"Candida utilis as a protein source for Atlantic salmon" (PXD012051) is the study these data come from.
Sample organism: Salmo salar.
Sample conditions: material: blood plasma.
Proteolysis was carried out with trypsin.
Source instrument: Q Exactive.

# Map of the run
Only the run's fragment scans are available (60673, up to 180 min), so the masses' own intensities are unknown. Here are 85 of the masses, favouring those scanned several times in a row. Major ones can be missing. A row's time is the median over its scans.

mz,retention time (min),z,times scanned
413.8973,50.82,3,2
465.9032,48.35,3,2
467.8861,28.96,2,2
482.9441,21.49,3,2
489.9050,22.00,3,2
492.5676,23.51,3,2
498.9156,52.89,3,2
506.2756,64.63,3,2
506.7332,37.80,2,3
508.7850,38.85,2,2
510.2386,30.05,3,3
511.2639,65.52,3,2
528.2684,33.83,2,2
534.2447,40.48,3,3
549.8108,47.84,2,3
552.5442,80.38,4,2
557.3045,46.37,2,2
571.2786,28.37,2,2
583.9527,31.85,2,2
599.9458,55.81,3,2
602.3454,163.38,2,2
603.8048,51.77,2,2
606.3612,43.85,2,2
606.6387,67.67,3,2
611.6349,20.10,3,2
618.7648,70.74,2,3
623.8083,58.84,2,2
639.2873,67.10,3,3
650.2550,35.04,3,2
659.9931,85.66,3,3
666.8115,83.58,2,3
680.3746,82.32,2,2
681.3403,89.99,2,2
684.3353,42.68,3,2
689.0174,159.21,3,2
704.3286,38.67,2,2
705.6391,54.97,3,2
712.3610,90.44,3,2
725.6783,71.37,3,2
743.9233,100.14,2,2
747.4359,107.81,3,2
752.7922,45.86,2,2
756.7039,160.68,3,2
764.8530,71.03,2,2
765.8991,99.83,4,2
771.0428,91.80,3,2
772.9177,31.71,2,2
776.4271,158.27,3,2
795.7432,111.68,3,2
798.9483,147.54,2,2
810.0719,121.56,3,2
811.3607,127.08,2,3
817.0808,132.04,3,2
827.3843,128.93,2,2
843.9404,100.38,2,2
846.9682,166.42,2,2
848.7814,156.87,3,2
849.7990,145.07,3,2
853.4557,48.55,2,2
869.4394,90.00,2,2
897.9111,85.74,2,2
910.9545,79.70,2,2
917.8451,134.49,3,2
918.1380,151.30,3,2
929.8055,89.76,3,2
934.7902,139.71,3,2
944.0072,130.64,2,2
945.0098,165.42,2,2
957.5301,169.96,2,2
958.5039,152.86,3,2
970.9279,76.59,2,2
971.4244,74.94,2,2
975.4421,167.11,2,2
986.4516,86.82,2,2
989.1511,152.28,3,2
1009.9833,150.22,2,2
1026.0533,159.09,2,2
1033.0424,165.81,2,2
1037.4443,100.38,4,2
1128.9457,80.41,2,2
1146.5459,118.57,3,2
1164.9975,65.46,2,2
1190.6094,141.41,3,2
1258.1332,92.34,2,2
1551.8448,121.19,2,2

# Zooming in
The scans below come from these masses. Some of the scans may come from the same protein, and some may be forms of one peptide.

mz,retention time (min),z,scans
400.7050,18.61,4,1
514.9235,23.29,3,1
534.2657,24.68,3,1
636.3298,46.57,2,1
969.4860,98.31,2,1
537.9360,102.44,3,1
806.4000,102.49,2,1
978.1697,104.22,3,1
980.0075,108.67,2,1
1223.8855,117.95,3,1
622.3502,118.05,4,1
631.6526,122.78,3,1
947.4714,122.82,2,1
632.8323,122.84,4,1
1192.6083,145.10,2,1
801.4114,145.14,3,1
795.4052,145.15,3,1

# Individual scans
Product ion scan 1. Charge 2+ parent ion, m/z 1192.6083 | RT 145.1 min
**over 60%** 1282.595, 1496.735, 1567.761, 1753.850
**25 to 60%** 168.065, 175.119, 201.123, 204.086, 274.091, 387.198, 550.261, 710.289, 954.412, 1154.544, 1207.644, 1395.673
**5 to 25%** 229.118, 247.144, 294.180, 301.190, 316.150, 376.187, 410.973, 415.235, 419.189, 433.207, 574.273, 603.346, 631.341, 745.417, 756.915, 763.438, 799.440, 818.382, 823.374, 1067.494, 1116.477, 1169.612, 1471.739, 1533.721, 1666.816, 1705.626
Top hit: VFLDGVSVATLQSLMLC[+57.0215]YPDR
P(correct): 99%
From: Vitamin K-dependent protein S (pros1, A0ABM3D9X1)
Marked peaks:
m/z 175.119: y1
m/z 201.123: int(SL)
m/z 229.118: int(LD)
m/z 247.144: b2
m/z 376.187: int(FLD)
m/z 387.198: y3
m/z 433.207: int(FLDG)
m/z 550.261: y4
m/z 603.346: a6
m/z 631.341: b6
m/z 710.289: y5
m/z 799.440: b8-H2O
m/z 823.374: y6
m/z 954.412: y7
m/z 1067.494: y8
m/z 1154.544: y9
m/z 1282.595: y10
m/z 1395.673: y11
m/z 1496.735: y12
m/z 1567.761: y13
m/z 1666.816: y14
m/z 1753.850: y15

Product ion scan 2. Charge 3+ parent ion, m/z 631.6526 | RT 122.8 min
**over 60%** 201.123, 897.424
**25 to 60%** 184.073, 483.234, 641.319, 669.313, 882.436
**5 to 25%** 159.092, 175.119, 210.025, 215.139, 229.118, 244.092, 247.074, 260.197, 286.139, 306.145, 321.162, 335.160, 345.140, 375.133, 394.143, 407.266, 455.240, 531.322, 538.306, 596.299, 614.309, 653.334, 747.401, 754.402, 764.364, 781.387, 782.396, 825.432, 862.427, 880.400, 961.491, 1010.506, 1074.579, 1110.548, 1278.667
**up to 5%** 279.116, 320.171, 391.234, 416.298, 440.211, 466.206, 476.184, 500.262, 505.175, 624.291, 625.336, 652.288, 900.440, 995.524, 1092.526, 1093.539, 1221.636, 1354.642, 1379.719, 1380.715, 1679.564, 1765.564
Top hit: SSSSFVKSSITQIYDSR with an M+1 precursor
P(correct): 80%
From: Uncharacterized protein isoform X1 (LOC106596098, A0ABM3EF05), if the peptide is right
Marked peaks:
m/z 175.119: y1
m/z 244.092: b3-H2O
m/z 440.211: b9-H2O^2
m/z 653.334: y5
m/z 764.364: y6-NH3
m/z 781.387: y6
m/z 782.396: y6 M+1
m/z 880.400: b9-NH3
m/z 882.436: y7
m/z 897.424: b9
m/z 995.524: y8
m/z 1010.506: b10
m/z 1093.539: b11-H2O
m/z 1379.719: y12-NH3
m/z 1380.715: y12-NH3 M+1

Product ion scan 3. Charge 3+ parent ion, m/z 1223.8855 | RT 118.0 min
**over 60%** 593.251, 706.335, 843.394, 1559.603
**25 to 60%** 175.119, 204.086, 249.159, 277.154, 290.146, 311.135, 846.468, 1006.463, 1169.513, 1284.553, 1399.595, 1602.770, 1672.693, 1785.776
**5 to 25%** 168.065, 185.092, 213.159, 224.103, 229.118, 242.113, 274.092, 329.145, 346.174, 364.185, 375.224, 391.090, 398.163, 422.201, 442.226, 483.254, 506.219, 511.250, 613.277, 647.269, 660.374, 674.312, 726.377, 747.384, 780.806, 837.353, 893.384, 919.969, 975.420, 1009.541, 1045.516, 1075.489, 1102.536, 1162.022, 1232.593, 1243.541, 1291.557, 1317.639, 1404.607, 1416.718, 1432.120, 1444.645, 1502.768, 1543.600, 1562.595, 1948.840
Top hit: LYSPSGSIGNLEEGDSLYLIC[+57.0215]DDYYHISSEDR with an M+2 precursor
P(correct): 95%
From: Uncharacterized protein (LOC106570873, A0ABM3CXL7)
Marked peaks:
m/z 175.119: y1
m/z 185.092: int(SP)
m/z 224.103: int(PSG-H2O)
m/z 242.113: int(PSG)
m/z 249.159: a2
m/z 277.154: b2
m/z 290.146: y2
m/z 329.145: int(SPSG)
m/z 346.174: b3-H2O
m/z 364.185: b3
m/z 391.090: int(C[+57.0215]DD)
m/z 422.201: y7^2
m/z 442.226: int(PSGSI)
m/z 506.219: y4
m/z 593.251: y5
m/z 674.312: b7-H2O
m/z 706.335: y6
m/z 843.394: y7
m/z 893.384: y14^2
m/z 1006.463: y8
m/z 1169.513: y9
m/z 1284.553: y10
m/z 1432.120: y24^2
m/z 1559.603: y12
m/z 1672.693: y13
m/z 1785.776: y14
m/z 1948.840: y15

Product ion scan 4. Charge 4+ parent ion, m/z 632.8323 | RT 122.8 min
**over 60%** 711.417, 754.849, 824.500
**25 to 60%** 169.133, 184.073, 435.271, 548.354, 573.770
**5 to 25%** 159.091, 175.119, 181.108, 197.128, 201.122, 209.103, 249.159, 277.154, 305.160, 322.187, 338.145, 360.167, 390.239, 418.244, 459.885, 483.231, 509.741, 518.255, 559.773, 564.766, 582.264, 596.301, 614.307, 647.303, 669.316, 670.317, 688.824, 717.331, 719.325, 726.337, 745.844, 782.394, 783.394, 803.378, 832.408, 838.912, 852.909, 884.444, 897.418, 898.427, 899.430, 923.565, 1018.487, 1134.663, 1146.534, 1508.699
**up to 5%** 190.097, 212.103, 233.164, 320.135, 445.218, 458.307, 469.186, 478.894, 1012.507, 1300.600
Top hit: HAEMLHLGEQFTGGPVIYLLFR
P(correct): 99%
From: Vitamin K-dependent protein S (pros1, A0ABM3D9X1)
Marked peaks:
m/z 169.133: int(PV-CO)
m/z 175.119: y1
m/z 181.108: a2
m/z 197.128: int(PV)
m/z 209.103: b2
m/z 212.103: int(GGP)
m/z 249.159: int(IY-CO)
m/z 277.154: int(IY)
m/z 305.160: y2-NH3
m/z 320.135: b3-H2O
m/z 322.187: y2
m/z 338.145: b3
m/z 360.167: b6^2
m/z 390.239: int(IYL)
m/z 418.244: y3-NH3
m/z 435.271: y3
m/z 445.218: b8^2
m/z 469.186: b4
m/z 509.741: b9^2
m/z 548.354: y4
m/z 564.766: b10-H2O^2
m/z 573.770: b10^2
m/z 582.264: b5
m/z 647.303: b11^2
m/z 688.824: b12-H2O^2
m/z 711.417: y5
m/z 717.331: b13-H2O^2
m/z 719.325: b6
m/z 726.337: b13^2
m/z 745.844: b14-H2O^2
m/z 754.849: b14^2
m/z 803.378: b15^2
m/z 824.500: y6
m/z 832.408: b7
m/z 852.909: b16^2
m/z 923.565: y7
m/z 1134.663: y10
m/z 1146.534: b10
m/z 1508.699: b14

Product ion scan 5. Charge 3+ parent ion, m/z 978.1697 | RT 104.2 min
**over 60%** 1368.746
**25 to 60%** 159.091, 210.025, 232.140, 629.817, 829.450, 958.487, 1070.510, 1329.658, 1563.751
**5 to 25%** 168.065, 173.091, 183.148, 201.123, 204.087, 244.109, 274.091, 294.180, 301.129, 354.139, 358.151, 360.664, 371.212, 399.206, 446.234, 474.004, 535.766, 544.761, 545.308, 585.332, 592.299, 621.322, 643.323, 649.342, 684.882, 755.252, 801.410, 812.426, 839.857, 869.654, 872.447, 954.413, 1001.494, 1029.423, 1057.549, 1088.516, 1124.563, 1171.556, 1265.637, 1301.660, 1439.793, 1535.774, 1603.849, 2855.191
Top hit: RVTEVSEAESLGAYAPLTVEGNLVVDGR with an M+1 precursor
P(correct): 99%
From: Uncharacterized protein (LOC106570873, A0ABM3CXL7)
Marked peaks:
m/z 201.123: int(VT)
m/z 232.140: y2
m/z 446.234: y4
m/z 535.766: b10-H2O^2
m/z 544.761: b10^2
m/z 545.308: y5
m/z 585.332: b5
m/z 592.299: b11-H2O^2
m/z 629.817: b12^2
m/z 684.882: y13^2
m/z 801.410: b7
m/z 812.426: y8-NH3
m/z 829.450: y8
m/z 872.447: b8
m/z 958.487: y9
m/z 1001.494: b9
m/z 1057.549: y10
m/z 1070.510: b10-H2O
m/z 1088.516: b10
m/z 1301.660: a13
m/z 1329.658: b13
m/z 1368.746: y13
m/z 1439.793: y14
m/z 1535.774: a15
m/z 1563.751: b15

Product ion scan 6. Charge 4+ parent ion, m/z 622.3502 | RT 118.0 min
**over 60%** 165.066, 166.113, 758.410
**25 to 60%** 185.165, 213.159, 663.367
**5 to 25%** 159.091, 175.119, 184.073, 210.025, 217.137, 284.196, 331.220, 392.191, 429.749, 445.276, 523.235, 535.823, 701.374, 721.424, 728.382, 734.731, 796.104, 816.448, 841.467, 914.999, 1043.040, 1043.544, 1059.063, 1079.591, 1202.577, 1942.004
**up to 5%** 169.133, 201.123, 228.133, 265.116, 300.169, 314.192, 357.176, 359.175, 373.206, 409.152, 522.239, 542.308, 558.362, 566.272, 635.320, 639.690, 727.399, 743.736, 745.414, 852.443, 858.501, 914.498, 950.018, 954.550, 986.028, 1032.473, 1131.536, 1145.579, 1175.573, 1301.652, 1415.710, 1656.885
Top hit: VLAVDAAGRPTFSEVLLWLDRR with an M+2 precursor
P(correct): 90%
From: Uncharacterized protein (LOC106570873, A0ABM3CXL7)
Marked peaks:
m/z 159.091: Imm-W
m/z 166.113: y2^2
m/z 175.119: y1
m/z 185.165: a2
m/z 213.159: b2
m/z 284.196: b3
m/z 300.169: int(LW)
m/z 314.192: y2-NH3
m/z 331.220: y2
m/z 357.176: int(AVDA)
m/z 373.206: y5^2
m/z 429.749: y6^2
m/z 535.823: y8^2
m/z 542.308: y4-NH3
m/z 701.374: y18^3
m/z 727.399: y5-H2O
m/z 728.382: y5-NH3
m/z 745.414: y5
m/z 816.448: y13^2
m/z 841.467: y6-NH3
m/z 858.501: y6
m/z 914.498: y15-NH3^2
m/z 914.999: y15-NH3^2 M+1
m/z 950.018: y16-NH3^2
m/z 954.550: y7-NH3
m/z 1043.040: y18-NH3^2
m/z 1043.544: y18-NH3^2 M+1

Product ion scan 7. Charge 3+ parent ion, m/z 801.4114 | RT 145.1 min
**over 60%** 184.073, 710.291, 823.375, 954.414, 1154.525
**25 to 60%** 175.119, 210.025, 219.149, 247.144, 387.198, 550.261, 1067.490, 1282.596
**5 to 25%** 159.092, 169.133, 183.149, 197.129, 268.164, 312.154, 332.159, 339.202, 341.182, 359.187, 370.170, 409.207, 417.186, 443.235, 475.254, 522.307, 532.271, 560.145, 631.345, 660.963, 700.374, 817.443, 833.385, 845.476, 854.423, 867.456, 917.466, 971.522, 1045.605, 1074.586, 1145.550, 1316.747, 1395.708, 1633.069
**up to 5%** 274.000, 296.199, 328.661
Top hit: VFLDGVSVATLQSLM[+15.9949]LC[+57.0215]YPDR with an M+2 precursor
P(correct): 90%
From: Vitamin K-dependent protein S (pros1, A0ABM3D9X1)
Marked peaks:
m/z 175.119: y1
m/z 219.149: a2
m/z 247.144: b2
m/z 370.170: y3-NH3
m/z 387.198: y3
m/z 475.254: b4
m/z 532.271: b5
m/z 550.261: y4
m/z 631.345: b6
m/z 710.291: y5
m/z 817.443: b8
m/z 823.375: y6
m/z 971.522: b10-H2O

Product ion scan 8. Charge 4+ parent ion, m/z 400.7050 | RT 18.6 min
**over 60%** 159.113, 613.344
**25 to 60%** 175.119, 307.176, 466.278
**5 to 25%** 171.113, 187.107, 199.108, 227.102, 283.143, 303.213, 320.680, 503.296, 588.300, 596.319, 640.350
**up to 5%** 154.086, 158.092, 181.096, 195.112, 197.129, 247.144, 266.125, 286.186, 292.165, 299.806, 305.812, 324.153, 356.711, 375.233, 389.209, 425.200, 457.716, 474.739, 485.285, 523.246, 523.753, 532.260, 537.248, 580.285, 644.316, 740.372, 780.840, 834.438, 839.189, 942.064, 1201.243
Top hit: TPPEINNGHHQSLR
P(correct): 99%
From: Uncharacterized protein (LOC106570873, A0ABM3CXL7)
Marked peaks:
m/z 158.092: y1-NH3
m/z 171.113: a2
m/z 175.119: y1
m/z 181.096: b2-H2O
m/z 199.108: b2
m/z 320.680: y5^2
m/z 324.153: int(PPE)
m/z 375.233: y3
m/z 389.209: y6^2
m/z 425.200: b4
m/z 474.739: y8^2
m/z 485.285: y4-H2O
m/z 503.296: y4
m/z 523.246: y9-NH3^2
m/z 588.300: y10^2
m/z 640.350: y5
m/z 644.316: y11-NH3^2
m/z 834.438: y7

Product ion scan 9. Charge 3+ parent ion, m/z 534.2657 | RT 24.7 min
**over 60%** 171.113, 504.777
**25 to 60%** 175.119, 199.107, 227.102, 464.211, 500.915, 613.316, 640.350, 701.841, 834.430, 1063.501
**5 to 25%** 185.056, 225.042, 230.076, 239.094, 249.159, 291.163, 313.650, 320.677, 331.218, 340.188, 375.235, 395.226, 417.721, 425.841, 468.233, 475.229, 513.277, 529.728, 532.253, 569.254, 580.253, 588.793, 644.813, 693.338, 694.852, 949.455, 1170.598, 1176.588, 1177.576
Relative to scan 8, the neutral mass is about 0.98 Da heavier. The peaks in common include scan 8's b2, y1, y3, y5, y5^2 and y7. Shifted by that mass, divided by the ion's charge: scan 8's y8^2 to 475.229, y10^2 to 588.793.
Top hit: TPPEINN[+0.9840]GHHQSLR
P(correct): 99%
From: Uncharacterized protein (LOC106570873, A0ABM3CXL7)
Marked peaks:
m/z 171.113: a2
m/z 175.119: y1
m/z 199.107: b2
m/z 227.102: int(PE)
m/z 230.076: int(NN[+0.9840])
m/z 320.677: y5^2
m/z 340.188: int(PEI)
m/z 375.235: y3
m/z 417.721: y7^2
m/z 468.233: y12^3
m/z 475.229: y8^2
m/z 532.253: y9^2
m/z 569.254: int(PEINN[+0.9840])
m/z 588.793: y10^2
m/z 640.350: y5
m/z 644.813: y11-NH3^2
m/z 693.338: y12-NH3^2
m/z 701.841: y12^2
m/z 834.430: y7
m/z 949.455: y8
m/z 1063.501: y9
m/z 1176.588: y10

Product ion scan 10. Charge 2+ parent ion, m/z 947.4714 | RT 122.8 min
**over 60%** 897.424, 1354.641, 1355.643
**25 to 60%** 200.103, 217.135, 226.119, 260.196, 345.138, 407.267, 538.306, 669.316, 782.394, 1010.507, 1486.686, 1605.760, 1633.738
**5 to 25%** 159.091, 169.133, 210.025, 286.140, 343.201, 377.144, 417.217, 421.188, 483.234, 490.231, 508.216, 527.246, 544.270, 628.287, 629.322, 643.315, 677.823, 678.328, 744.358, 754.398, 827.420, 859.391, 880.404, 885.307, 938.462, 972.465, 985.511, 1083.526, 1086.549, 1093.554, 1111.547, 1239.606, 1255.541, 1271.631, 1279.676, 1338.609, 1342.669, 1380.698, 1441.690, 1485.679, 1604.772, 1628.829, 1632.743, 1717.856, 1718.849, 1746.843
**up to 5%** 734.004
Top hit: unknown

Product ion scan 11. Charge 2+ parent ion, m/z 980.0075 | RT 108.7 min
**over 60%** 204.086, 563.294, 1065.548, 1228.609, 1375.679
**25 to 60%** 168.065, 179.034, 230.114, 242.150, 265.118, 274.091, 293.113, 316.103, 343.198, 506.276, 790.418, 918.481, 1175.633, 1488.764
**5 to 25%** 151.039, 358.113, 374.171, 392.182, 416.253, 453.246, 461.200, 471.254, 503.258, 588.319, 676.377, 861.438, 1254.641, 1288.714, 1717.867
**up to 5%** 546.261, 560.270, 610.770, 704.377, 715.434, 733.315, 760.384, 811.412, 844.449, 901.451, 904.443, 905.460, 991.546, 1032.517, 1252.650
Top hit: IQTQIFYFQNIGPYAR
P(correct): 99%
From: Uncharacterized protein (LOC106570873, A0ABM3CXL7)
Marked peaks:
m/z 230.114: int(QT)
m/z 242.150: b2
m/z 343.198: b3
m/z 453.246: b4-H2O
m/z 471.254: b4
m/z 503.258: int(FQNI)
m/z 506.276: y4
m/z 546.261: y5-NH3
m/z 563.294: y5
m/z 676.377: y6
m/z 790.418: y7
m/z 901.451: y8-NH3
m/z 918.481: y8
m/z 1065.548: y9
m/z 1228.609: y10
m/z 1375.679: y11
m/z 1488.764: y12
m/z 1717.867: y14

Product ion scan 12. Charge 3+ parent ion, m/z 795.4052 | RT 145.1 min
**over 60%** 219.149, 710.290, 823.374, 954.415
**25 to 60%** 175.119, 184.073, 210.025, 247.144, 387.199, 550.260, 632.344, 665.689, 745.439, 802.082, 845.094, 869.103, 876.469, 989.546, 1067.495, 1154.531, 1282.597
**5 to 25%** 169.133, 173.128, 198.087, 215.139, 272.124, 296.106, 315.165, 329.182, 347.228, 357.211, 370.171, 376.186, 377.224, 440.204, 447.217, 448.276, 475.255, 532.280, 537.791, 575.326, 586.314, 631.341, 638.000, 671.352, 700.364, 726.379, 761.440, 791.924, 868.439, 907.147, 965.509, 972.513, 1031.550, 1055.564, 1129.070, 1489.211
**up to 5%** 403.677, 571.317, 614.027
The same neutral mass as scan 1, in a different charge state and at about the same time. Recurring here: that scan's y3, y4, y5, y6, y7, y8, y9 and y10.
Top hit: VFLDGVSVATLQSLMLC[+57.0215]YPDR
P(correct): 99%
From: Vitamin K-dependent protein S (pros1, A0ABM3D9X1)
Marked peaks:
m/z 175.119: y1
m/z 215.139: int(TL)
m/z 219.149: a2
m/z 247.144: b2
m/z 272.124: int(DGV)
m/z 329.182: int(LQS)
m/z 357.211: int(VSVA)
m/z 370.171: y3-NH3
m/z 376.186: int(FLD)
m/z 387.199: y3
m/z 403.677: y6-NH3^2
m/z 475.255: b4
m/z 532.280: b5
m/z 550.260: y4
m/z 631.341: b6
m/z 700.364: b7-H2O
m/z 710.290: y5
m/z 823.374: y6
m/z 954.415: y7
m/z 1067.495: y8
m/z 1154.531: y9
m/z 1282.597: y10

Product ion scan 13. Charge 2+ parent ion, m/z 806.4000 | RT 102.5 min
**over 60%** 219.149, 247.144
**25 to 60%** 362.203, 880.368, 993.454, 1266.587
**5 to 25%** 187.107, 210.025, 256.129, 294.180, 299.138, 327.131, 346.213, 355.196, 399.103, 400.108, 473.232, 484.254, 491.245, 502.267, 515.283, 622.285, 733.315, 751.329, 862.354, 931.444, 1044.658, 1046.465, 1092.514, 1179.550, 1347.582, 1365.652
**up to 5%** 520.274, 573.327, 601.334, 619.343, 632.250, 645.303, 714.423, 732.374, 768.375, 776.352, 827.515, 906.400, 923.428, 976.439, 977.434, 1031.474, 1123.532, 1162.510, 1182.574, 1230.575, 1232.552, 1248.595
Top hit: VFVSSVIEEMESQK
P(correct): 99%
From: Uncharacterized protein (LOC106570873, A0ABM3CXL7)
Marked peaks:
m/z 187.107: int(VS)
m/z 219.149: a2
m/z 247.144: b2
m/z 346.213: b3
m/z 362.203: y3
m/z 473.232: y4-H2O
m/z 491.245: y4
m/z 502.267: b5-H2O
m/z 520.274: b5
m/z 601.334: b6-H2O
m/z 619.343: b6
m/z 622.285: y5
m/z 714.423: b7-H2O
m/z 733.315: y6-H2O
m/z 751.329: y6
m/z 862.354: y7-H2O
m/z 880.368: y7
m/z 993.454: y8
m/z 1092.514: y9
m/z 1179.550: y10
m/z 1266.587: y11
m/z 1365.652: y12

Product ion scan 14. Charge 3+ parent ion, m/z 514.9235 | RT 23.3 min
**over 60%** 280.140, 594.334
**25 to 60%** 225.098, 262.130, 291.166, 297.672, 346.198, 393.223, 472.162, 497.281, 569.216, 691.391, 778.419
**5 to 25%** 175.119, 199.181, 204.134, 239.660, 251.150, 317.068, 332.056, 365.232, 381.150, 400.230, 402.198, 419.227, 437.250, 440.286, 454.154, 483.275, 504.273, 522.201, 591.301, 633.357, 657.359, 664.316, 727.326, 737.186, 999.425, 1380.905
Top hit: SHSC[+57.0215]PPVSPPPPQR
P(correct): 99%
From: Vitamin K-dependent protein S (pros1, A0ABM3D9X1)
Marked peaks:
m/z 175.119: y1
m/z 225.098: b2
m/z 297.672: y5^2
m/z 346.198: y6^2
m/z 400.230: y3
m/z 454.154: b4-H2O
m/z 472.162: b4
m/z 497.281: y4
m/z 569.216: b5
m/z 594.334: y5
m/z 691.391: y6
m/z 778.419: y7

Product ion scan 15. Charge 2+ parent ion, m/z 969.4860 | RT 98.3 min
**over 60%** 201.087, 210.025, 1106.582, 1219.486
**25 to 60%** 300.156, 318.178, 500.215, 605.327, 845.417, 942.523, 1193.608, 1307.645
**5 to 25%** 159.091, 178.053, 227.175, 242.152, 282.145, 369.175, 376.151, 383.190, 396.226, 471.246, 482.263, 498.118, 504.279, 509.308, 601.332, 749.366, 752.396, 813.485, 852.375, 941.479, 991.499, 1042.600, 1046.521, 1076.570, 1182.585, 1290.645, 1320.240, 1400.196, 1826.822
Top hit: EAVMSINSPGSLFTSVNGK
P(correct): 99%
From: Vitamin K-dependent protein S (pros1, A0ABM3D9X1)
Marked peaks:
m/z 201.087: b2
m/z 282.145: b3-H2O
m/z 300.156: b3
m/z 318.178: y3
m/z 500.215: b5-H2O
m/z 504.279: y5
m/z 605.327: y6
m/z 752.396: y7
m/z 1106.582: y11
m/z 1193.608: y12
m/z 1290.645: y13-NH3

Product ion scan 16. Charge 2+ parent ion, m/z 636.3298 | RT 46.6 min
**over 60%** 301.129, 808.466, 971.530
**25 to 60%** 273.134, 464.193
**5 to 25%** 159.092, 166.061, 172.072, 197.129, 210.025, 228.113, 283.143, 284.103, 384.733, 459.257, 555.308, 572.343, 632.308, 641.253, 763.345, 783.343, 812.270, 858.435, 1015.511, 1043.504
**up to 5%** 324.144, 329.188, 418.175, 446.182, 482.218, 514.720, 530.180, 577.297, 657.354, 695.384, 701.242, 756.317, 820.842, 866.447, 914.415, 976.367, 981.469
Top hit: YHYPRPATGPL
P(correct): 90%
From: Uncharacterized protein (LOC106570873, A0ABM3CXL7)
Marked peaks:
m/z 273.134: a2
m/z 301.129: b2
m/z 446.182: b3-H2O
m/z 464.193: b3
m/z 555.308: y6
m/z 808.466: y8
m/z 971.530: y9
m/z 1015.511: a9
m/z 1043.504: b9

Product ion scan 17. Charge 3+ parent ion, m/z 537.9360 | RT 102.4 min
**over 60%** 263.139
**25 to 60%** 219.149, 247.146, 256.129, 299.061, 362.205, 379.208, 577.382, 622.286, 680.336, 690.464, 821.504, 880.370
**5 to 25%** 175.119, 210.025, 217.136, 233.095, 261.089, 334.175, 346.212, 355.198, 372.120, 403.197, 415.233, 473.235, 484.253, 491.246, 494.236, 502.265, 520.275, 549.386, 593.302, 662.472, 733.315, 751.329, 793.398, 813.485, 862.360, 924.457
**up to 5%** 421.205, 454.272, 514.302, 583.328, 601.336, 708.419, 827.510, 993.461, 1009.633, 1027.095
The same neutral mass as scan 13, in a different charge state and at about the same time. Recurring here: that scan's b3, b5, y3, y4, y5, y6, y7 and y8.
Top hit: VFVSSVIEEMESQK
P(correct): 99%
From: Uncharacterized protein (LOC106570873, A0ABM3CXL7)
Marked peaks:
m/z 219.149: a2
m/z 247.146: b2
m/z 334.175: int(FVS)
m/z 346.212: b3
m/z 362.205: y3
m/z 415.233: b4-H2O
m/z 421.205: int(FVSS)
m/z 473.235: y4-H2O
m/z 491.246: y4
m/z 502.265: b5-H2O
m/z 520.275: b5
m/z 601.336: b6-H2O
m/z 622.286: y5
m/z 733.315: y6-H2O
m/z 751.329: y6
m/z 862.360: y7-H2O
m/z 880.370: y7
m/z 993.461: y8

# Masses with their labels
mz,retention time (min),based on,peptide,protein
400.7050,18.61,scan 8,TPPEINNGHHQSLR,Uncharacterized protein (A0ABM3CXL7)
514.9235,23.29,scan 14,SHSC[+57.0215]PPVSPPPPQR,pros1
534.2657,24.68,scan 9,TPPEINN[+0.9840]GHHQSLR,Uncharacterized protein (A0ABM3CXL7)
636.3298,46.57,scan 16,YHYPRPATGPL,Uncharacterized protein (A0ABM3CXL7)
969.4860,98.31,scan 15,EAVMSINSPGSLFTSVNGK,pros1
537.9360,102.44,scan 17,VFVSSVIEEMESQK,Uncharacterized protein (A0ABM3CXL7)
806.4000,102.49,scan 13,VFVSSVIEEMESQK,Uncharacterized protein (A0ABM3CXL7)
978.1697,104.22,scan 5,RVTEVSEAESLGAYAPLTVEGNLVVDGR with an M+1 precursor,Uncharacterized protein (A0ABM3CXL7)
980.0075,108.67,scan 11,IQTQIFYFQNIGPYAR,Uncharacterized protein (A0ABM3CXL7)
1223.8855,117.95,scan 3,LYSPSGSIGNLEEGDSLYLIC[+57.0215]DDYYHISSEDR with an M+2 precursor,Uncharacterized protein (A0ABM3CXL7)
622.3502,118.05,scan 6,VLAVDAAGRPTFSEVLLWLDRR with an M+2 precursor,Uncharacterized protein (A0ABM3CXL7)
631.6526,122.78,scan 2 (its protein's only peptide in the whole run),SSSSFVKSSITQIYDSR with an M+1 precursor (uncertain),"Uncharacterized protein isoform X1 (A0ABM3EF05), if the peptide is right (rests on one peptide)"
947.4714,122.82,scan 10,unlabelled,-
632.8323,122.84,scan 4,HAEMLHLGEQFTGGPVIYLLFR,pros1
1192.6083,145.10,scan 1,VFLDGVSVATLQSLMLC[+57.0215]YPDR,pros1
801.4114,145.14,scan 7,VFLDGVSVATLQSLM[+15.9949]LC[+57.0215]YPDR with an M+2 precursor,pros1
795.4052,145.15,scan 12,VFLDGVSVATLQSLMLC[+57.0215]YPDR,pros1

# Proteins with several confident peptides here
- Scans 1, 4, 7, 12, 14 and 15: 4 peptides of Vitamin K-dependent protein S (pros1, A0ABM3D9X1). These scans cover residues 298-319, 404-422, 548-568 and 659-672 of its 685 residues.
- Scans 3, 5, 6, 8, 9, 11, 13, 16 and 17: 7 peptides of Uncharacterized protein (LOC106570873, A0ABM3CXL7). These scans cover residues 1867-1880, 1992-2005, 2064-2095, 2131-2146, 2413-2434, 2507-2534 and 2616-2626 of its 2626 residues.